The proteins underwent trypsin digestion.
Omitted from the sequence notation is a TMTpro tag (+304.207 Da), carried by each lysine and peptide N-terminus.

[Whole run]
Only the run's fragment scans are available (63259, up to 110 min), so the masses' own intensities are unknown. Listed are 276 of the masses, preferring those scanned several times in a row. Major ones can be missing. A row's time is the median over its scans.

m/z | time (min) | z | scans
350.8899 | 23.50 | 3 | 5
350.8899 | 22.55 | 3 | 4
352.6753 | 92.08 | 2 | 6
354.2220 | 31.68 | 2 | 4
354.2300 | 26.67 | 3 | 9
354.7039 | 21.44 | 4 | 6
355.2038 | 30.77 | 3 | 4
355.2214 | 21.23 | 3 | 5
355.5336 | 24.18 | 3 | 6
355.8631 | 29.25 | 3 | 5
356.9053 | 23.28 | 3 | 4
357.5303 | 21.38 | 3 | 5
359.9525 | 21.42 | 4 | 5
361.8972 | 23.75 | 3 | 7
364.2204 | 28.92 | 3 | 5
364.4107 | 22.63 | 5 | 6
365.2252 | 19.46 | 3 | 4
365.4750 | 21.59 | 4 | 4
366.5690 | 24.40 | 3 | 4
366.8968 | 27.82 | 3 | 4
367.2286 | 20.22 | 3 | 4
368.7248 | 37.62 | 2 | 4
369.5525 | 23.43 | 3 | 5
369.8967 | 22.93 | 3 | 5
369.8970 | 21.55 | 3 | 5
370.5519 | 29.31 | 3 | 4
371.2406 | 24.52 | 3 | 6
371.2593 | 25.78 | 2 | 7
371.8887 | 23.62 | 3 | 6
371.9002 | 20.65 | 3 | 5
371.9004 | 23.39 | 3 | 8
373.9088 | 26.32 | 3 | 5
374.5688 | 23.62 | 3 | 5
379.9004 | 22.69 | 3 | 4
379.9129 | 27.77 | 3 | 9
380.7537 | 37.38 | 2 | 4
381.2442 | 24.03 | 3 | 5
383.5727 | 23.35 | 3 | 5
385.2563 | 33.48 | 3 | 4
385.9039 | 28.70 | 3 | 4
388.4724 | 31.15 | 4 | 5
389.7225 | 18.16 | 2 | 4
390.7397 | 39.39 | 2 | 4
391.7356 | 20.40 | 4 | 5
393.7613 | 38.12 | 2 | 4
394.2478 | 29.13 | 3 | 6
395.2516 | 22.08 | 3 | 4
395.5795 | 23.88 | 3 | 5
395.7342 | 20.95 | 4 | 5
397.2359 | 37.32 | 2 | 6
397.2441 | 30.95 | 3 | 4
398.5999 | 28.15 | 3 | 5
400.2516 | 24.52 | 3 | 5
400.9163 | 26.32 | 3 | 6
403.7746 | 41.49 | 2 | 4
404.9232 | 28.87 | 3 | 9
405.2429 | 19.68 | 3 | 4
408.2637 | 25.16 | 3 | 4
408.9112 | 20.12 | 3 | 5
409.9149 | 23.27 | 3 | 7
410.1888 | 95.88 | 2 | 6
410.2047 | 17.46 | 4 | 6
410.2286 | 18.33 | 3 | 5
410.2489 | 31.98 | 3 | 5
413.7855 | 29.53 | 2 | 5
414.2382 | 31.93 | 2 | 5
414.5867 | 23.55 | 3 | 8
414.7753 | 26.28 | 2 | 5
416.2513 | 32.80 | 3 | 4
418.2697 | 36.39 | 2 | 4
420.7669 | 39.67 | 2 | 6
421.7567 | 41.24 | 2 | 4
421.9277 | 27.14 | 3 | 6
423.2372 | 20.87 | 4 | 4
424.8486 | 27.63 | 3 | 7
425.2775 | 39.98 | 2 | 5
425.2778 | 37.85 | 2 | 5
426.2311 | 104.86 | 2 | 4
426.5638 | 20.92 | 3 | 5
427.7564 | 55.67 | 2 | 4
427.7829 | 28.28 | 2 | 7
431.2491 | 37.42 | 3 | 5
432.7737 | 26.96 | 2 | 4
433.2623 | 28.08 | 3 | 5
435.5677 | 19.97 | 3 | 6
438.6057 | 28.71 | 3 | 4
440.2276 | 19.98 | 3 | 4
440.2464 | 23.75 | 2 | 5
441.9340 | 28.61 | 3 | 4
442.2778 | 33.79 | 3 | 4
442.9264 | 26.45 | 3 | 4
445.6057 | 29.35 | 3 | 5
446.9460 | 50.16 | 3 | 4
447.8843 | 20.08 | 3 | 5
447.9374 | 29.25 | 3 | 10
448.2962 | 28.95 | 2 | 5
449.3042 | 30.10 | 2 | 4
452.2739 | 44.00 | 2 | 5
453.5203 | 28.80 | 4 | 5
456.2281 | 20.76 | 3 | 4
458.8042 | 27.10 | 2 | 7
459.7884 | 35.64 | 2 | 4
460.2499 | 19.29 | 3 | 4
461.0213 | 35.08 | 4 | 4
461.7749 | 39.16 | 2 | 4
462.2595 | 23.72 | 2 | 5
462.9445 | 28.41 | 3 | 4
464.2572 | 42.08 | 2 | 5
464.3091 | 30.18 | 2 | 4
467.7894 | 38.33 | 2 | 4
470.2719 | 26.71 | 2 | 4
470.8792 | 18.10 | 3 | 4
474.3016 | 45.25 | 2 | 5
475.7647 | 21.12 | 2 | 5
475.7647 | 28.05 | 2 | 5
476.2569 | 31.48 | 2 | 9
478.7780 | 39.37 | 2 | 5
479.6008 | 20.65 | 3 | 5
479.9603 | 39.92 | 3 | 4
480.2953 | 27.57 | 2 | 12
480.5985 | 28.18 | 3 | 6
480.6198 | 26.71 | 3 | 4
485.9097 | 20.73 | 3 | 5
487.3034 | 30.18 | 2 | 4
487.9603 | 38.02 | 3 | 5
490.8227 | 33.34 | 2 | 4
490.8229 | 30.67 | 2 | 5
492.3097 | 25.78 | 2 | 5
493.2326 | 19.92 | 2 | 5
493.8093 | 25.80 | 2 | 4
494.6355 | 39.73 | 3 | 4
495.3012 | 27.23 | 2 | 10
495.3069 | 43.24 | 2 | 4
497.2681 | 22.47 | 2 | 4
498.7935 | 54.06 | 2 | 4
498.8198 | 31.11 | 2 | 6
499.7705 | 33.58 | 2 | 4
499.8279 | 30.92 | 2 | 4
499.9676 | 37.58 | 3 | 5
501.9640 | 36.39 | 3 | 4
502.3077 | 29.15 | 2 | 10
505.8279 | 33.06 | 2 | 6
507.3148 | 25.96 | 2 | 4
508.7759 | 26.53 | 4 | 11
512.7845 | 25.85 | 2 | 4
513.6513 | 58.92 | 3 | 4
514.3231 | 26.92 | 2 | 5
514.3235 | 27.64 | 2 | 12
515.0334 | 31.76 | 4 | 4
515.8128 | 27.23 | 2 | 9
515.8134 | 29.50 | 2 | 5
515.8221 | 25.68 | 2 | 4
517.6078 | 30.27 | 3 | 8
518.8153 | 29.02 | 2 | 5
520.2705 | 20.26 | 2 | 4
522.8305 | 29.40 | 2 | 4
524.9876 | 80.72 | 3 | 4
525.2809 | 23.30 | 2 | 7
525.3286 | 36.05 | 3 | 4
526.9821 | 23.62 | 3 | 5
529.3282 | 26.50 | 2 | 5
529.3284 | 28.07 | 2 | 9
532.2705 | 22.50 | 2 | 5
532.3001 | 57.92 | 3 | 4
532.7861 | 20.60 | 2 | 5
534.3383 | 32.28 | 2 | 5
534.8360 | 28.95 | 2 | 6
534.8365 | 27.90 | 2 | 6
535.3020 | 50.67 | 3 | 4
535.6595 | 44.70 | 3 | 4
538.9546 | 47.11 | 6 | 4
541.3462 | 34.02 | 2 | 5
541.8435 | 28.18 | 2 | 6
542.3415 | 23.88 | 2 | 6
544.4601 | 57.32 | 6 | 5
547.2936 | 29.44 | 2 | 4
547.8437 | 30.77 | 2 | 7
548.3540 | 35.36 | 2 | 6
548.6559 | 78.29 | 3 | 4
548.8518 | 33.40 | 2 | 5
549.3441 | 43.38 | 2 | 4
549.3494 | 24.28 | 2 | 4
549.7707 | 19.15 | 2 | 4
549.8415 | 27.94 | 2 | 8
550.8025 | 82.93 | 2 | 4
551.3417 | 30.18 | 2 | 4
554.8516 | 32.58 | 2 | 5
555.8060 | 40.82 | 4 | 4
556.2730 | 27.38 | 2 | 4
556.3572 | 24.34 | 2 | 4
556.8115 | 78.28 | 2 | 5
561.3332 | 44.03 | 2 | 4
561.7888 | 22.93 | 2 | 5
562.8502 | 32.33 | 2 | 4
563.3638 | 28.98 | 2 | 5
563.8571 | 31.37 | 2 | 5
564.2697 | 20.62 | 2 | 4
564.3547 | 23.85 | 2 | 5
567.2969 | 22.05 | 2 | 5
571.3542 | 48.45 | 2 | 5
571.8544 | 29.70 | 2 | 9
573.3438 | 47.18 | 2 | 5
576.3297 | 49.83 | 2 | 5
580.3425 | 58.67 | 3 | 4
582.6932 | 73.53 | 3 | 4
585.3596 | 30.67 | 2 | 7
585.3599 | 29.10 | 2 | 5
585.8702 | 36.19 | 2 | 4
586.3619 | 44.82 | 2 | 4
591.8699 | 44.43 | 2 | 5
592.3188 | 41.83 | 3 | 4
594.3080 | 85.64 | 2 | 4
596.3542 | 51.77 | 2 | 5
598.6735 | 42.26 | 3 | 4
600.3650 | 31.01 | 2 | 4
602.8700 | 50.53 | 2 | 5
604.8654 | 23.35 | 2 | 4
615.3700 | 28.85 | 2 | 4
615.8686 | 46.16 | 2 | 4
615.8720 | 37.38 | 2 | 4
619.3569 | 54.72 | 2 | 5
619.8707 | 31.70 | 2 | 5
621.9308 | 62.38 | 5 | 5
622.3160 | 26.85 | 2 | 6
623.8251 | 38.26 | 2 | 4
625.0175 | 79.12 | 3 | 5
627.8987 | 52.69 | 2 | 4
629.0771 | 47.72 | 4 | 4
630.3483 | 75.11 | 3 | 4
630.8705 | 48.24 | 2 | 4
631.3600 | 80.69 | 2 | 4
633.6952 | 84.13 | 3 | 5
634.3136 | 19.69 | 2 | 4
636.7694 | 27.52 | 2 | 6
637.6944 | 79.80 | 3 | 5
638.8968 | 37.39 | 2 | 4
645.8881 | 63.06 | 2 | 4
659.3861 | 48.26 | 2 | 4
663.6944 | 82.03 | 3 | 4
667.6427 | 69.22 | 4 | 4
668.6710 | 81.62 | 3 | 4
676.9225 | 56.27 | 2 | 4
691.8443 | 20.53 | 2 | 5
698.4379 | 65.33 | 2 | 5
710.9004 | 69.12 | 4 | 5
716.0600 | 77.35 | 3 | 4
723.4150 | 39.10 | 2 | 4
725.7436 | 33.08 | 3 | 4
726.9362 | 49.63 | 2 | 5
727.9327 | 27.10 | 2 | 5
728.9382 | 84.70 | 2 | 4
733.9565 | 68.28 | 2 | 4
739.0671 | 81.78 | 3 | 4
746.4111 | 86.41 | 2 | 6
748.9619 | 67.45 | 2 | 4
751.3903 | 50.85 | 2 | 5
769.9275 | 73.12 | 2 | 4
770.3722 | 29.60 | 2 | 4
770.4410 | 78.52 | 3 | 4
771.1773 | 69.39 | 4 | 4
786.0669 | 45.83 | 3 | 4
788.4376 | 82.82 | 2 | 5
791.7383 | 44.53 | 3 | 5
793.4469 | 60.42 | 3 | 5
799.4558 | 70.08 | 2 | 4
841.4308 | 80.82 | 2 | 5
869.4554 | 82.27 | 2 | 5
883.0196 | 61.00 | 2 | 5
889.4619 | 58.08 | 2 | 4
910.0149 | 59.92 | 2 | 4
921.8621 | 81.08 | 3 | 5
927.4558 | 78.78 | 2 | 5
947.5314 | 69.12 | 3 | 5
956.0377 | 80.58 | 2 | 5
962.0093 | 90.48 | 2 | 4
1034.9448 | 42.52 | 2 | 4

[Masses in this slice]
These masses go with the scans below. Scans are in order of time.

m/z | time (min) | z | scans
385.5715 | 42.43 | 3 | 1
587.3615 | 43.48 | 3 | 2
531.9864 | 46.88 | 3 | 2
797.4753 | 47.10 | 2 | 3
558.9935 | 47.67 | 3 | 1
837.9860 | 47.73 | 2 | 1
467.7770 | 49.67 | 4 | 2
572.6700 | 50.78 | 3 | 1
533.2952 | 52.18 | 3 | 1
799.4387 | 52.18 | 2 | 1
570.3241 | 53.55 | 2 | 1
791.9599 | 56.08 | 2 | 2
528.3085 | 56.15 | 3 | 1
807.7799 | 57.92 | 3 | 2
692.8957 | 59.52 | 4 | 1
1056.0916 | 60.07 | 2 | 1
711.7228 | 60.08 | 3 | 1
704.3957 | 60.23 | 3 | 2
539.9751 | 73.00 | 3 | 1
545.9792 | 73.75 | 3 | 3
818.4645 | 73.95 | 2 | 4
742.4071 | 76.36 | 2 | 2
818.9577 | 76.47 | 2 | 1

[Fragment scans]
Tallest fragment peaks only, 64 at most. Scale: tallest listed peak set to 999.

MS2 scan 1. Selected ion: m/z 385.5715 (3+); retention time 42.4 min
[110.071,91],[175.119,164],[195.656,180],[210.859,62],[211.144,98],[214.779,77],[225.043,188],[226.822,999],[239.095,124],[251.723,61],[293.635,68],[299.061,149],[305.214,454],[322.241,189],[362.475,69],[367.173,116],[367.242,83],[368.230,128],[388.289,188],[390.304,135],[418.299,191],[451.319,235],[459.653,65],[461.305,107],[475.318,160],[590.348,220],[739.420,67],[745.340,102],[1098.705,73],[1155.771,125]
Candidate sequences: none found

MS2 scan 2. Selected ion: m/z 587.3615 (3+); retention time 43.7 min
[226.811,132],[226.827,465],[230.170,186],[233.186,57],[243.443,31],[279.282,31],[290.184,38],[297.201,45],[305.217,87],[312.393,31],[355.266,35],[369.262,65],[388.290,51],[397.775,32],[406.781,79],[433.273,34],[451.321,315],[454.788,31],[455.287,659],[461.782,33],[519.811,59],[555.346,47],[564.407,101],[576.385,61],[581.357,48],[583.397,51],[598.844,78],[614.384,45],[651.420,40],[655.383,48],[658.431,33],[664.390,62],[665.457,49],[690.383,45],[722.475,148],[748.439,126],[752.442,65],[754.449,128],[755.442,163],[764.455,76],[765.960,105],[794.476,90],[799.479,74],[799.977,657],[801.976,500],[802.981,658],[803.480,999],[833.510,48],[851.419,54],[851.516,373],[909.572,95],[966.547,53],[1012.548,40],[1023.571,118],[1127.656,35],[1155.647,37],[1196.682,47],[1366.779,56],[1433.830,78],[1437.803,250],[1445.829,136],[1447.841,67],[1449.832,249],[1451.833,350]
Candidate sequences:
  KGN(deam)EGTIK	99%
Labelled peaks:
whole tag 305.217
b1++ 369.262
b2++ 397.775
y1 451.321
b3++ 455.287
b4++ 519.811
y2 564.407
prec-H2O+++ 581.357
b6++ 598.844
b7++ 655.383
y3 665.457
y4 722.475
y5-H2O 833.510
y5 851.516
b3 909.572
y6 966.547
y7 1023.571
b6 1196.682

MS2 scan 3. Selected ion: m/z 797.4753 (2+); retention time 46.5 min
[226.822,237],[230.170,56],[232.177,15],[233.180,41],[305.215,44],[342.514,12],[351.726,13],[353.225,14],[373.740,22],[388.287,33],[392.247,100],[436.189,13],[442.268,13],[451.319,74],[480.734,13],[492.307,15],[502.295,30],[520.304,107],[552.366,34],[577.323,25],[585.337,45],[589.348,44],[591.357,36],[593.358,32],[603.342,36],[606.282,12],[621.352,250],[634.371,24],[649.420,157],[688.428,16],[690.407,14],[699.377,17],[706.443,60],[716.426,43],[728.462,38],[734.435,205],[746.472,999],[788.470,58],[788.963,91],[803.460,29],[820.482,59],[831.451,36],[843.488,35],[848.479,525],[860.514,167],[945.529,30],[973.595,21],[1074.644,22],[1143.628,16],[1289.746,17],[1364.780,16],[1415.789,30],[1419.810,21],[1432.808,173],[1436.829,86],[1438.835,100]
Candidate sequences:
  SQTINPPTK	99%
Labelled peaks:
whole tag 305.215
y4++ 373.740
b1 392.247
y1 451.319
a2 492.307
b2-H2O 502.295
b2 520.304
y2 552.366
a3 593.358
b3-H2O 603.342
b3 621.352
y3 649.420
a4 706.443
b4-H2O 716.426
y4-H2O 728.462
b4 734.435
y4 746.472
prec-H2O++ 788.470
prec-NH3++ 788.963
a5 820.482
b5-NH3 831.451
y5-NH3 843.488
b5 848.479
y5 860.514
b6 945.529
y6 973.595
y7 1074.644
b8 1143.628

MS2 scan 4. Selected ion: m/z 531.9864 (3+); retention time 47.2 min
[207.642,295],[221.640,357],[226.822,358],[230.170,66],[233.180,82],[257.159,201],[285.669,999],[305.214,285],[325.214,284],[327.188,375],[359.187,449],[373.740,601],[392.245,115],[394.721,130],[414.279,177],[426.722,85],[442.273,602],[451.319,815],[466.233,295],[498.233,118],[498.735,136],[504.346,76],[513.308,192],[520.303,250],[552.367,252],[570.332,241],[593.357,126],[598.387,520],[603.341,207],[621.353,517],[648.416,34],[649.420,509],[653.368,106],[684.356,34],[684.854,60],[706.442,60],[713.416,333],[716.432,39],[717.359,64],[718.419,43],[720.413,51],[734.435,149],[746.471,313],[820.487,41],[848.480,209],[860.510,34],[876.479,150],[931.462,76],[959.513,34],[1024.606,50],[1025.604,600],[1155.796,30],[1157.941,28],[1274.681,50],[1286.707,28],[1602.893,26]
The same neutral mass as scan 3, in a different charge state. Recurring here: scan 3's b4, b5, y1, y2, y3, y4, y4++ and y5.
Candidate sequences:
  SQTINPPTK	99%
Labelled peaks:
whole tag 305.214
y3++ 325.214
y4++ 373.740
b1 392.245
y1 451.319
b2 520.303
y2 552.367
a3 593.357
b3-H2O 603.341
b3 621.353
y3 649.420
a4 706.442
b4-H2O 716.432
b4 734.435
y4 746.471
a5 820.487
b5 848.480
y5 860.510

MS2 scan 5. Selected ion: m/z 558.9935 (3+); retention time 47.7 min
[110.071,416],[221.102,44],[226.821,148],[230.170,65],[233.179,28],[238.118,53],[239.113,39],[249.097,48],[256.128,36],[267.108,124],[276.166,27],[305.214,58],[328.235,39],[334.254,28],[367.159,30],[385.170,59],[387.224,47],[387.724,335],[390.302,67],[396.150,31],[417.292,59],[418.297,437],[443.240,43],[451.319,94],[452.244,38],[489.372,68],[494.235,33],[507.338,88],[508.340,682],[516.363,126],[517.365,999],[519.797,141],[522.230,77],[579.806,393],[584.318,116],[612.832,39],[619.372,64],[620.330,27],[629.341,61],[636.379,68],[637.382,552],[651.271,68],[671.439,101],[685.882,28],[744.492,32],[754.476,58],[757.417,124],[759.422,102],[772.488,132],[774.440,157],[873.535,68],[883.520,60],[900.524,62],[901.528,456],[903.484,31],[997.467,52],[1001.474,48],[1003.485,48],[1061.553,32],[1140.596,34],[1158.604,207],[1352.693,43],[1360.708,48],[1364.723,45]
Candidate sequences:
  LVPGTEHEGK	99%
Labelled peaks:
imm H 110.071
int(PGT-H2O) 238.118
int(EH-CO) 239.113
int(EH-H2O) 249.097
int(PGT) 256.128
int(EH) 267.108
whole tag 305.214
int(PGTE) 385.170
y4++ 387.724
a1 390.302
int(EHE) 396.150
b1 418.297
y5-H2O++ 443.240
y1 451.319
y5++ 452.244
a2 489.372
y2 508.340
b2 517.365
b7++ 519.797
int(PGTEH) 522.230
y8++ 579.806
b8++ 584.318
b9++ 612.832
y3-H2O 619.372
y9-H2O++ 620.330
y9++ 629.341
y3 637.382
int(PGTEHE) 651.271
b4 671.439
a5 744.492
b5-H2O 754.476
y4-NH3 757.417
b5 772.488
y4 774.440
a6 873.535
b6-H2O 883.520
b6 901.528
y5 903.484
y7 1061.553
y8-H2O 1140.596
y8 1158.604

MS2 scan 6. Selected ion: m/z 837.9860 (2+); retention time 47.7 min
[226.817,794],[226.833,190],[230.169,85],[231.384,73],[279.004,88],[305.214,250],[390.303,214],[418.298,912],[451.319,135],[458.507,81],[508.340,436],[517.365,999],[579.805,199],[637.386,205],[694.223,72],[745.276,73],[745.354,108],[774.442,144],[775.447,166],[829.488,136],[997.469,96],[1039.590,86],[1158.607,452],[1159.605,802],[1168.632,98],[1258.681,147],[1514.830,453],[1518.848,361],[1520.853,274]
The same neutral mass as scan 5, at another charge and at about the same time. Shared peaks include that scan's b1, b2, y1, y2, y3, y4, y8 and y8++.
Candidate sequences:
  LVPGTEHEGK	99%
Labelled peaks:
whole tag 305.214
a1 390.303
b1 418.298
y1 451.319
y2 508.340
b2 517.365
y8++ 579.805
y3 637.386
y4 774.442
y8 1158.607

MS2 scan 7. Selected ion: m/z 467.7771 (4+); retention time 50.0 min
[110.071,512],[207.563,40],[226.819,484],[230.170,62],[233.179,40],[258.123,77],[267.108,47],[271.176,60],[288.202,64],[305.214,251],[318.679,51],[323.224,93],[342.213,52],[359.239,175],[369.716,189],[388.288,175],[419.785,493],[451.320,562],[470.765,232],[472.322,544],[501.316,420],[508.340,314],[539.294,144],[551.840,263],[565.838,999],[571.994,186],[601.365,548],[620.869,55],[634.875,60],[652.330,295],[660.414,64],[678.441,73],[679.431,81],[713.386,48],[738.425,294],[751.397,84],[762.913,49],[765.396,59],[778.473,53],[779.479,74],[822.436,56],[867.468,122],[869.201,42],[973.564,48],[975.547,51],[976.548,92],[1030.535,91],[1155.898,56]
Candidate sequences:
  TKYEHELALR	99%
Labelled peaks:
imm H 110.071
int(EH) 267.108
y2-NH3 271.176
y2 288.202
whole tag 305.214
y3-NH3 342.213
y3 359.239
y6++ 369.716
b2++ 419.785
y4 472.322
b3++ 501.316
b4++ 565.838
y5 601.365
y6 738.425
y7 867.468
y8 1030.535

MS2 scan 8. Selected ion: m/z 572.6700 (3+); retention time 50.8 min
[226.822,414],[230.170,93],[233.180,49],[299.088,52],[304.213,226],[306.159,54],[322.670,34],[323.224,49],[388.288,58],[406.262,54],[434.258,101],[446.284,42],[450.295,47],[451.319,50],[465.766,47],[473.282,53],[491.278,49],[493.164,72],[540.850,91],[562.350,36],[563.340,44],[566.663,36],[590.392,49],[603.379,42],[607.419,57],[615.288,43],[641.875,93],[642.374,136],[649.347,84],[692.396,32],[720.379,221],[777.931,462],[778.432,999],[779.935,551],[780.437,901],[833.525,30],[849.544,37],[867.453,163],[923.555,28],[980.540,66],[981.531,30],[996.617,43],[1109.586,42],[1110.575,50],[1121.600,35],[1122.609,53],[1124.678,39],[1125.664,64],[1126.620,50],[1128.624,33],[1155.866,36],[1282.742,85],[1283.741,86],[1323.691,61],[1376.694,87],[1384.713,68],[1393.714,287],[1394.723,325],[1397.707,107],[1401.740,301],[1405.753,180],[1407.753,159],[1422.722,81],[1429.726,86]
Candidate sequences:
  EGTGAFIEKR	99%
Labelled peaks:
y2++ 304.213
a1 406.262
b1 434.258
b2 491.278
prec-H2O+++ 566.663
y2-NH3 590.392
y2 607.419
y9++ 641.875
y9++ iso1 642.374
b4 649.347
b5 720.379
y4 849.544
b6 867.453
b7 980.540
y5 996.617
b8 1109.586
y7 1124.678
y9 1282.742
y9 iso1 1283.741

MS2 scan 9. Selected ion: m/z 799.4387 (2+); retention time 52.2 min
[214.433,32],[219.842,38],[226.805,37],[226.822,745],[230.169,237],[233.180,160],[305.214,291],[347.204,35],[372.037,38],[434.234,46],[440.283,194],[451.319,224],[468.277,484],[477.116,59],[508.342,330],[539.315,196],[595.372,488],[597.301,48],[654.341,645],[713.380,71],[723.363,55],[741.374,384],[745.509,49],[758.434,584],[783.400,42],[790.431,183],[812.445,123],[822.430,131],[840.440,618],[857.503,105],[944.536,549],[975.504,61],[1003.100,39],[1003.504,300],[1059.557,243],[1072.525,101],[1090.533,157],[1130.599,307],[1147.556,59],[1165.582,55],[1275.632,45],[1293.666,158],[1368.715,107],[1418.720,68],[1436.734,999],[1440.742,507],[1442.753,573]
Candidate sequences:
  YADSVYSGK	99%
Labelled peaks:
whole tag 305.214
a1 440.283
y1 451.319
b1 468.277
y2 508.342
b2 539.315
y3 595.372
b3 654.341
a4 713.380
b4-H2O 723.363
b4 741.374
y4 758.434
prec-H2O++ 790.431
a5 812.445
b5-H2O 822.430
b5 840.440
y5 857.503
y6 944.536
a6 975.504
b6 1003.504
y7 1059.557
b7-H2O 1072.525
b7 1090.533
y8 1130.599
b8 1147.556

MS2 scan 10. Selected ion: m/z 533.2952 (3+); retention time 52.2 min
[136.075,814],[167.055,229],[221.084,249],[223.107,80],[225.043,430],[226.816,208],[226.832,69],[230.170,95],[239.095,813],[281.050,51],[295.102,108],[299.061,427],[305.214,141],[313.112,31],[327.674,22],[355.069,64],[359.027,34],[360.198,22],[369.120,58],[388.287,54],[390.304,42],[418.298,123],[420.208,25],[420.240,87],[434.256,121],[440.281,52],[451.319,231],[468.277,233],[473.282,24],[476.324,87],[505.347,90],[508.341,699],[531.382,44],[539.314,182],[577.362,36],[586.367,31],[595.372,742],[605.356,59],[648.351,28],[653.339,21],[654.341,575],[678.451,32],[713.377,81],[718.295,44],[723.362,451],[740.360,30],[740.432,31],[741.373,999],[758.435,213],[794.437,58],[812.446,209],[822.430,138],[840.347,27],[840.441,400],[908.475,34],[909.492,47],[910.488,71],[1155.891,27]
Same neutral mass as scan 9, at another charge and at about the same time. Recurring here: that scan's b2, b3, b4, b5, y1, y2, y3 and y4.
Candidate sequences:
  YADSVYSGK	99%
Labelled peaks:
imm Y 136.075
whole tag 305.214
a1 440.281
y1 451.319
b1 468.277
y2 508.341
b2 539.314
y3-H2O 577.362
y3 595.372
b3 654.341
a4 713.377
b4-H2O 723.362
y4-H2O 740.432
b4 741.373
y4 758.435
a5 812.446
b5-H2O 822.430
b5 840.441

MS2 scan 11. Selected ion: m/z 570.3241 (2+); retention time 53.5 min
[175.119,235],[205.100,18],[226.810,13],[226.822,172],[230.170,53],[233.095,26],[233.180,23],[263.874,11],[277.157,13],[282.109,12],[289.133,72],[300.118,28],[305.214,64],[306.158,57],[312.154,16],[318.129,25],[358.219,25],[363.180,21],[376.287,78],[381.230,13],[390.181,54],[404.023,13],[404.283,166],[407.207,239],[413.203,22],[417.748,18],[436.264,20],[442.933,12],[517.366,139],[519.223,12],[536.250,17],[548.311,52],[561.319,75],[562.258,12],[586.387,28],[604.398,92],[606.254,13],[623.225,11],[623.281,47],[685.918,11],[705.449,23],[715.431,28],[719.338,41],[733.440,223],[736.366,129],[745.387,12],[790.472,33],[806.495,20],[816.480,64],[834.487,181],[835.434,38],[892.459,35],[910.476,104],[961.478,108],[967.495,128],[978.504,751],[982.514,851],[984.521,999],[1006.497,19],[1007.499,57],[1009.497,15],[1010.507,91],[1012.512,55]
Candidate sequences:
  VLSETMR	99%
Labelled peaks:
y1 175.119
y2-NH3 289.133
int(SET-H2O) 300.118
whole tag 305.214
y2 306.158
int(SET) 318.129
a1 376.287
y3-NH3 390.181
b1 404.283
y3 407.207
b2 517.366
y4-NH3 519.223
y4 536.250
prec-H2O++ 561.319
b3-H2O 586.387
b3 604.398
y5-NH3 606.254
y5 623.281
a4 705.449
b4-H2O 715.431
y6-NH3 719.338
b4 733.440
y6 736.366
a5 806.495
b5-H2O 816.480
b5 834.487

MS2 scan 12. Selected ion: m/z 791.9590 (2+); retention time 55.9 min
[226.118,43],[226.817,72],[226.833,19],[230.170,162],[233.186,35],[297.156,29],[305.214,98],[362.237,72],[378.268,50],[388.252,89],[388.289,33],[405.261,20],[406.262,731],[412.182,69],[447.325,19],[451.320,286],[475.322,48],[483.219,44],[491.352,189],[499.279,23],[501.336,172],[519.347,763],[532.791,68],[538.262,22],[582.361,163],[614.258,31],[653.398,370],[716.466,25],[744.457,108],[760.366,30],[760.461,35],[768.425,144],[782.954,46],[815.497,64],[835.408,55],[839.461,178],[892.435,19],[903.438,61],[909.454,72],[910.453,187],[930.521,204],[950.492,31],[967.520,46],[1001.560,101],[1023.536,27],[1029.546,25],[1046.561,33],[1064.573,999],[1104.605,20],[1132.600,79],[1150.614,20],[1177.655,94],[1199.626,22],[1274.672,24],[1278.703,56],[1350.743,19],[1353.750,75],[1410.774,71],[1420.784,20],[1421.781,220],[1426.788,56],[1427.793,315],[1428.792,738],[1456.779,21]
Candidate sequences:
  TIPQADAMK	99%
Labelled peaks:
int(PQ) 226.118
int(PQA) 297.156
whole tag 305.214
a1 378.268
b1 406.262
int(PQAD) 412.182
y1 451.320
int(PQADA) 483.219
a2 491.352
b2-H2O 501.336
b2 519.347
y7++ 532.791
y2 582.361
int(PQADAM) 614.258
y3 653.398
a4 716.466
b4 744.457
y4 768.425
prec-H2O++ 782.954
b5 815.497
y5 839.461
b6 930.521
y6-NH3 950.492
y6 967.520
b7 1001.560
y7-H2O 1046.561
y7 1064.573
a8 1104.605
b8 1132.600
y8 1177.655

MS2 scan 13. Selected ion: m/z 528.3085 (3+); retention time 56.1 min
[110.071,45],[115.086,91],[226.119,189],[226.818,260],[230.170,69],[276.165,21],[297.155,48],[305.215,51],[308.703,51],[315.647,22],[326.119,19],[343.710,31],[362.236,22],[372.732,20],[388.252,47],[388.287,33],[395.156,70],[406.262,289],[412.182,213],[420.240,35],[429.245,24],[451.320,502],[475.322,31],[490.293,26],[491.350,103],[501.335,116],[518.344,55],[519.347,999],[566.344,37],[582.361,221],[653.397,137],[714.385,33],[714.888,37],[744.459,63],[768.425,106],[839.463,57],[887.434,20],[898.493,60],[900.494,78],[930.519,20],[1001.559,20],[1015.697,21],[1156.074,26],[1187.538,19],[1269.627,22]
Same neutral mass as scan 12, at another charge and at about the same time. The peaks in common include scan 12's b4, b6, b7, y1, y2, y3, y4 and y5.
Candidate sequences:
  TIPQADAMK	99%
Labelled peaks:
int(PQ) 226.119
int(PQA) 297.155
whole tag 305.215
b1 406.262
int(PQAD) 412.182
y1 451.320
a2 491.350
b2-H2O 501.335
b2 519.347
y2 582.361
y3 653.397
b4 744.459
y4 768.425
y5 839.463
b6 930.519
b7 1001.559

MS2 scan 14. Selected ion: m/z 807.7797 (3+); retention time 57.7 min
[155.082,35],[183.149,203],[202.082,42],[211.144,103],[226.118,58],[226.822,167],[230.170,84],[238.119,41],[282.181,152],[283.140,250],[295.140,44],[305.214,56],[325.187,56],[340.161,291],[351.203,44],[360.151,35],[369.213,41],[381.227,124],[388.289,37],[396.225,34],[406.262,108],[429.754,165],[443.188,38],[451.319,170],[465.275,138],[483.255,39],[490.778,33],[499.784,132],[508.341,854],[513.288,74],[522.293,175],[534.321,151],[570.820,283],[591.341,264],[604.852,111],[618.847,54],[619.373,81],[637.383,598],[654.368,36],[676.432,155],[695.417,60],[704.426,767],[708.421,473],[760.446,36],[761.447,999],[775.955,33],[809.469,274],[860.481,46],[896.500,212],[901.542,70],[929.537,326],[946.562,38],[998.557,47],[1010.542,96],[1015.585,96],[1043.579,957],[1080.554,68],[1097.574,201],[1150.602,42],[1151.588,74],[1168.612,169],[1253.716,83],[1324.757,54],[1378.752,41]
Candidate sequences:
  TQGLGPANPIASNSTAEGK	99%
Labelled peaks:
int(GP) 155.082
int(PI-CO) 183.149
int(SN) 202.082
int(PI) 211.144
int(GPA) 226.118
int(PIA) 282.181
int(PAN) 283.140
whole tag 305.214
int(NPI) 325.187
int(GPAN) 340.161
int(ASNS) 360.151
int(PIAS) 369.213
int(ANPI) 396.225
b1 406.262
y1 451.319
int(PIASN) 483.255
y2 508.341
b2 534.321
b3 591.341
y3-H2O 619.373
y3 637.383
a4 676.432
b4 704.426
y4 708.421
b5 761.447
y5 809.469
y6 896.500
a7 901.542
b7 929.537
y7 1010.542
a8 1015.585
b8 1043.579
y8-NH3 1080.554
y8 1097.574
y9-H2O 1150.602
y9-NH3 1151.588
y9 1168.612
b10 1253.716
b11 1324.757
y11 1378.752

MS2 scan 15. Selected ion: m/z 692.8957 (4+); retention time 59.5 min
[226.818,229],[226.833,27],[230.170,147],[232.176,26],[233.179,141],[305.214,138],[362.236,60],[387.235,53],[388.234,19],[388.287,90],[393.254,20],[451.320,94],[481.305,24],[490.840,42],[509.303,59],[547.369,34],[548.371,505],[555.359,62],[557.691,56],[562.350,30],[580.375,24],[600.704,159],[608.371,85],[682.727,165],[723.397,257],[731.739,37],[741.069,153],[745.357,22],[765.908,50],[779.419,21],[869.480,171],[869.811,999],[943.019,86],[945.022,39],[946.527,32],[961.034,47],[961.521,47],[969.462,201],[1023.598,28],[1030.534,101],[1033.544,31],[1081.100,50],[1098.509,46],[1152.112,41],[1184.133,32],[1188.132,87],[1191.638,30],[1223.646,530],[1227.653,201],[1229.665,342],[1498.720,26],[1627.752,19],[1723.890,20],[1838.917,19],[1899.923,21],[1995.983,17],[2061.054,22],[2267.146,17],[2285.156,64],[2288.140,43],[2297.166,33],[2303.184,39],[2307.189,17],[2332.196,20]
Candidate sequences:
  GFVDMDEKEEKPK	99%
Labelled peaks:
whole tag 305.214
b1 362.236
y1 451.320
a2 481.305
y3++ 490.840
b2 509.303
y2 548.371
y4++ 555.359
y6+++ 557.691
a3 580.375
y7+++ 600.704
b3 608.371
y9+++ 682.727
b4 723.397
b11+++ 741.069
b8++ 765.908
b6 969.462
y10++ 1081.100
b7 1098.509

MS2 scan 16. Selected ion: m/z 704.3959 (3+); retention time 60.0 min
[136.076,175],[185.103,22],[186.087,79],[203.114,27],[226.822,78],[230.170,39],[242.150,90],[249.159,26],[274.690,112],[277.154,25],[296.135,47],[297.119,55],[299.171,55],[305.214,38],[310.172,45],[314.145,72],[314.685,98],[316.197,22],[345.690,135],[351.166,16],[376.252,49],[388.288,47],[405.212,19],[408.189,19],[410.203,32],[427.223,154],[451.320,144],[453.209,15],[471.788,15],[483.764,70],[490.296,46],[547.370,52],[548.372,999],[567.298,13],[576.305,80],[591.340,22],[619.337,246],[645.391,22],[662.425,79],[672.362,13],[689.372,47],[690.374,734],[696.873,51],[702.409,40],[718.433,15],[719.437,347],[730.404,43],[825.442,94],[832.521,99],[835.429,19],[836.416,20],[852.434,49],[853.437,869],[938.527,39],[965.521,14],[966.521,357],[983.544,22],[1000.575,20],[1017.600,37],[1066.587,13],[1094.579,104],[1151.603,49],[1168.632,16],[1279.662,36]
Candidate sequences:
  ANEAYLQGQLGNPK	99%
Labelled peaks:
imm Y 136.076
int(QG) 186.087
int(LQ) 242.150
int(YL-CO) 249.159
y2++ 274.690
int(YL) 277.154
int(LQG) 299.171
whole tag 305.214
int(QGQ) 314.145
b1 376.252
int(YLQ) 405.212
y1 451.320
b2 490.296
y2 548.372
a3 591.340
b3 619.337
y3-NH3 645.391
b4-H2O 672.362
b4 690.374
y4-NH3 702.409
y4 719.437
a5 825.442
y5 832.521
b5-H2O 835.429
b5-NH3 836.416
b5 853.437
a6 938.527
b6 966.521
y7-NH3 1000.575
y7 1017.600
a7 1066.587
b7 1094.579
b8 1151.603
b9 1279.662

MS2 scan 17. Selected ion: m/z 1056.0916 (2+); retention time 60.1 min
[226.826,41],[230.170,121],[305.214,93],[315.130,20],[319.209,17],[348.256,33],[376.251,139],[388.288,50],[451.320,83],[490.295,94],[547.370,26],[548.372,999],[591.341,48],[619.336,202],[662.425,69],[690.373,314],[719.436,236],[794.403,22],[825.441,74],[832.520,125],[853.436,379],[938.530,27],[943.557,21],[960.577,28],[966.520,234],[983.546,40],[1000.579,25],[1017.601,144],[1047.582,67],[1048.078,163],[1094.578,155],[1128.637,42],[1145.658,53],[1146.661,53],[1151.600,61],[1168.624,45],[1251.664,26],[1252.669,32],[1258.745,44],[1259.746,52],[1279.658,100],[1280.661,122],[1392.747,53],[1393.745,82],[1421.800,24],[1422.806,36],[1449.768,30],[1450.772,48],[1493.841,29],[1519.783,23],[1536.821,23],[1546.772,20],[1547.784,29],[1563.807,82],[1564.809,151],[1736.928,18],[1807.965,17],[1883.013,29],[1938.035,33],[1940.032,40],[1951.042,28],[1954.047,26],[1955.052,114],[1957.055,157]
Same neutral mass as scan 16, in a different charge state and at about the same time. Recurring here: that scan's b7, b8, b9, y1, y2, y4, y5 and y7.
Candidate sequences:
  ANEAYLQGQLGNPK	99%
Labelled peaks:
whole tag 305.214
int(NEA) 315.130
a1 348.256
b1 376.251
y1 451.320
b2 490.295
y2 548.372
a3 591.341
b3 619.336
b4 690.373
y4 719.436
a5 825.441
y5 832.520
b5 853.436
a6 938.530
y6-NH3 943.557
y6 960.577
b6 966.520
y7-NH3 1000.579
y7 1017.601
prec-NH3++ 1047.582
prec-NH3++ iso1 1048.078
b7 1094.578
y8-NH3 1128.637
y8 1145.658
y8 iso1 1146.661
b8 1151.600
a9 1251.664
a9 iso1 1252.669
y9 1258.745
y9 iso1 1259.746
b9 1279.658
b9 iso1 1280.661
b10 1392.747
b10 iso1 1393.745
y10 1421.800
y10 iso1 1422.806
b11 1449.768
b11 iso1 1450.772
b12-NH3 1546.772
b12-NH3 iso1 1547.784
b12 1563.807
b12 iso1 1564.809

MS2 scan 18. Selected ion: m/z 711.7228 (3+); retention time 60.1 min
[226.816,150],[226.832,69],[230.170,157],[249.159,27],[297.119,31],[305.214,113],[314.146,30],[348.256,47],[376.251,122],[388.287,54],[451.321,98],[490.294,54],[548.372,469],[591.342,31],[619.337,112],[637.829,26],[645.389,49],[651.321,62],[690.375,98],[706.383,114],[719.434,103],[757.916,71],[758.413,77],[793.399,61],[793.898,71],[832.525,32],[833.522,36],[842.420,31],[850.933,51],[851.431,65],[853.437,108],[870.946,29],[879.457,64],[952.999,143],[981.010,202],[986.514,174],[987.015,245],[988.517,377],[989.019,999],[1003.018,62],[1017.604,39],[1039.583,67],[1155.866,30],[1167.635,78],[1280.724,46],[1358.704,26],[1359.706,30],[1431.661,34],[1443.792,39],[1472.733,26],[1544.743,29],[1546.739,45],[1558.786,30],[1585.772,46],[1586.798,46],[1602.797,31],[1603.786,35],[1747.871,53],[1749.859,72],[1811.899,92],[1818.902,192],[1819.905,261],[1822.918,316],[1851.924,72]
Candidate sequences: none found

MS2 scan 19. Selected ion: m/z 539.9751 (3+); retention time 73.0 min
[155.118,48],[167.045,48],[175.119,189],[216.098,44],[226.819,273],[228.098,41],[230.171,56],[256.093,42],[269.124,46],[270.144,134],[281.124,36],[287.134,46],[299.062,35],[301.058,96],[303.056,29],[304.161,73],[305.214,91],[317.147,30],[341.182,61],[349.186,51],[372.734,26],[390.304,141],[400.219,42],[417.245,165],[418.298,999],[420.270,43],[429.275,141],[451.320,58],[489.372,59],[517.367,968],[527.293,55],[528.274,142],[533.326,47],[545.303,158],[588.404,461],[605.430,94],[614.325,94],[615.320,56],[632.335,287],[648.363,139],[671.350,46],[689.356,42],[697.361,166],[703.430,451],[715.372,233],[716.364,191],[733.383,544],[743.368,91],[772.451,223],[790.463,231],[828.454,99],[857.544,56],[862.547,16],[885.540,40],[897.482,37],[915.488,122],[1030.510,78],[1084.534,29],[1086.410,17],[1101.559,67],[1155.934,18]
Candidate sequences:
  LVADSIT(-h2o)SQLER	65%
  LVADS(-h2o)ITSQLER	5%
The doubt is over which residue is modified.
Labelled peaks (first sequence):
y1 175.119
int(SQ) 216.098
y2-NH3 287.134
y2 304.161
whole tag 305.214
y6-H2O++ 349.186
a1 390.304
y3-NH3 400.219
y3 417.245
b1 418.298
a2 489.372
b2 517.367
y4-H2O 527.293
y4-NH3 528.274
y4 545.303
b3 588.404
y5-H2O 614.325
y5 632.335
y6-H2O 697.361
b4 703.430
y6 715.372
b5-H2O 772.451
b5 790.463
y7 828.454
b6-H2O 885.540
y8-H2O 897.482
y8 915.488
y9 1030.510
y10-NH3 1084.534
y10 1101.559

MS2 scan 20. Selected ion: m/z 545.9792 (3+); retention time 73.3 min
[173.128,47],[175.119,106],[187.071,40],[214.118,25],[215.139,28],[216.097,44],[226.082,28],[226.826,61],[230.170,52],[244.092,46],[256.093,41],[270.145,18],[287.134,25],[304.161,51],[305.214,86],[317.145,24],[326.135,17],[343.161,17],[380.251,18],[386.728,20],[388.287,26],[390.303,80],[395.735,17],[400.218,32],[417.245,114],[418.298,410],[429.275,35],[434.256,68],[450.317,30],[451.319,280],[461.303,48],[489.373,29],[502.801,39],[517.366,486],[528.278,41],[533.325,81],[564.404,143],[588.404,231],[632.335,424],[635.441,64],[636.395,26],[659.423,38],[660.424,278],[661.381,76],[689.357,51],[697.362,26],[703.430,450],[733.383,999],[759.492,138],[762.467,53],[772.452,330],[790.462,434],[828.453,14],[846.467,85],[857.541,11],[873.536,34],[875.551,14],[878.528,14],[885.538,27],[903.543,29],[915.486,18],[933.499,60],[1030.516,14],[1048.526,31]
Candidate sequences:
  LVADSITSQLER	99%
Labelled peaks:
y1 175.119
int(AD) 187.071
int(IT) 215.139
int(SQ) 216.097
y2-NH3 287.134
y2 304.161
whole tag 305.214
int(TSQ) 317.145
a1 390.303
y3-NH3 400.218
y3 417.245
b1 418.298
a2 489.373
b2 517.366
y4-NH3 528.278
b3 588.404
y5 632.335
b4 703.430
y6 733.383
a5 762.467
b5-H2O 772.452
b5 790.462
y7-H2O 828.453
y7 846.467
a6 875.551
b6-H2O 885.538
b6 903.543
y8-H2O 915.486
y8 933.499
y9-H2O 1030.516
y9 1048.526
Probably mixed in: ELIVNEALK (3+), giving y1 451.319, y2 564.404, y3 635.441, b3 660.424, b4 759.492, b5 873.536, y5 878.528

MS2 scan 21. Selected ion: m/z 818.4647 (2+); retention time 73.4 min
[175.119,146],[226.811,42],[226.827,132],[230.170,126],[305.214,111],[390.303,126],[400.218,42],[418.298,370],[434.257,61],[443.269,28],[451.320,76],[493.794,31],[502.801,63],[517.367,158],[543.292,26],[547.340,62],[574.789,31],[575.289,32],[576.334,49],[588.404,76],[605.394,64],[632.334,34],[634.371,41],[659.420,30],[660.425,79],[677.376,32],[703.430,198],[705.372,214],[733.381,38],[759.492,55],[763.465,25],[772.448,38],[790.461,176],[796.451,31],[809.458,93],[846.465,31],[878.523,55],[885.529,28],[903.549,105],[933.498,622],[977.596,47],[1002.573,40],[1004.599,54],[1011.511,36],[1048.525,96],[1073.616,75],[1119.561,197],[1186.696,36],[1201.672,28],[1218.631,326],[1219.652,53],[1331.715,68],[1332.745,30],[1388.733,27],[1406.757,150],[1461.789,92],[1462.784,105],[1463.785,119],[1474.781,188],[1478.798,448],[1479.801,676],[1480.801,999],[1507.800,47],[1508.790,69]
The same neutral mass as scan 20, at another charge and at about the same time. Shared peaks include scan 20's b5, b6, y1, y5, y6, y7, y8 and y9.
Candidate sequences:
  LVADSITSQLER	99%
Labelled peaks:
y1 175.119
whole tag 305.214
a1 390.303
y3-NH3 400.218
b1 418.298
b2 517.367
b3 588.404
y5 632.334
b4 703.430
y6 733.381
b5-H2O 772.448
b5 790.461
prec-H2O++ 809.458
y7 846.465
b6-H2O 885.529
b6 903.549
y8 933.498
b7 1004.599
y9 1048.525
b8-H2O 1073.616
y10 1119.561
b9-H2O 1201.672
y11 1218.631
Probably mixed in: ELIVNEALK (2+), giving y1 451.320, b2 547.340, b3 660.425, b4 759.492, y5 878.523, y6 977.596, b6 1002.573, b8 1186.696

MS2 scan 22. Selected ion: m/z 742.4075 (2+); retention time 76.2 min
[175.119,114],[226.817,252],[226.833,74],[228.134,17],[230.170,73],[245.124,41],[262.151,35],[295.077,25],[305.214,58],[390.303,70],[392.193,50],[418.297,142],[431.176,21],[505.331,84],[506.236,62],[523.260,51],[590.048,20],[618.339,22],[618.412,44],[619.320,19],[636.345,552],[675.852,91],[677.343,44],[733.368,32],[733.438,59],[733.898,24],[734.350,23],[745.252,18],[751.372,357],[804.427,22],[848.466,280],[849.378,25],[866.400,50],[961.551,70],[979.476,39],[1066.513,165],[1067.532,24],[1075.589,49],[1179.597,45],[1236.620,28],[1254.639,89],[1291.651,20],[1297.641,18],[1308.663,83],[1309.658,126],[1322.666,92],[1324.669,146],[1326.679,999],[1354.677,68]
Candidate sequences:
  LSIDDINFSR	99%
Labelled peaks:
y1 175.119
int(IN) 228.134
y2-NH3 245.124
y2 262.151
whole tag 305.214
a1 390.303
y3-NH3 392.193
b1 418.297
int(SIDD) 431.176
b2 505.331
y4-NH3 506.236
y4 523.260
y5-H2O 618.339
b3 618.412
y5-NH3 619.320
y5 636.345
y6-H2O 733.368
b4 733.438
prec-NH3++ 733.898
y6-NH3 734.350
y6 751.372
b5 848.466
y7-NH3 849.378
y7 866.400
b6 961.551
y8 979.476
y9 1066.513
b7 1075.589

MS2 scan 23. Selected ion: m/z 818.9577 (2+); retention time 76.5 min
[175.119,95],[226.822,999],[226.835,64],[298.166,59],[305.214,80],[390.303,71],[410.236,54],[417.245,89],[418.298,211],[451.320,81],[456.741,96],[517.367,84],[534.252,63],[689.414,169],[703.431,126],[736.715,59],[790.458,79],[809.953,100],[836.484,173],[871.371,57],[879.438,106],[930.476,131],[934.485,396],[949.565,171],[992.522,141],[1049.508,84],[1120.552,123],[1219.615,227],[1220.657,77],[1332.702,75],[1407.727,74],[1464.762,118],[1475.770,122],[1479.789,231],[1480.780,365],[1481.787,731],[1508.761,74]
Against scan 20, the neutral mass is about 0.99 Da heavier. The peaks in common include scan 20's b1, b2, b4, b5, y1 and y3. Moved by the same mass: scan 20's y8 to 934.485, y9 to 1049.508.
Candidate sequences:
  LVADSITSQ(deam)LER	95%
Labelled peaks:
y1 175.119
whole tag 305.214
a1 390.303
y3 417.245
b1 418.298
b2 517.367
b4 703.431
b5 790.458
prec-H2O++ 809.953
y8 934.485
y9 1049.508
y10 1120.552
y11 1219.615
b9 1220.657

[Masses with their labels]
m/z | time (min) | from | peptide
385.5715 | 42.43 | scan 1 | unknown
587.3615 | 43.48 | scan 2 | KGN(deam)EGTIK
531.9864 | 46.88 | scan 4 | SQTINPPTK
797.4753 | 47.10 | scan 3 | SQTINPPTK
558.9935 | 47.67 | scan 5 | LVPGTEHEGK
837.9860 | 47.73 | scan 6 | LVPGTEHEGK
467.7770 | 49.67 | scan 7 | TKYEHELALR
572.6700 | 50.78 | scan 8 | EGTGAFIEKR
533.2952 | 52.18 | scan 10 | YADSVYSGK
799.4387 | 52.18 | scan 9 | YADSVYSGK
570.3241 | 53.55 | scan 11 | VLSETMR
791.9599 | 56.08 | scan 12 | TIPQADAMK
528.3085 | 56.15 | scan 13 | TIPQADAMK
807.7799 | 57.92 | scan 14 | TQGLGPANPIASNSTAEGK
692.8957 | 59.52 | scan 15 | GFVDMDEKEEKPK
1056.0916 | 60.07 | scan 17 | ANEAYLQGQLGNPK
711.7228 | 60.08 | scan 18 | unknown
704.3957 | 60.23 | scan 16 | ANEAYLQGQLGNPK
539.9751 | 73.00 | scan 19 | LVADSIT(-h2o)SQLER (uncertain)
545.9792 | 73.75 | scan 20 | LVADSITSQLER
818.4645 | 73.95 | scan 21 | LVADSITSQLER
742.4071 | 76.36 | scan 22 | LSIDDINFSR
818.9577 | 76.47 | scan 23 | LVADSITSQ(deam)LER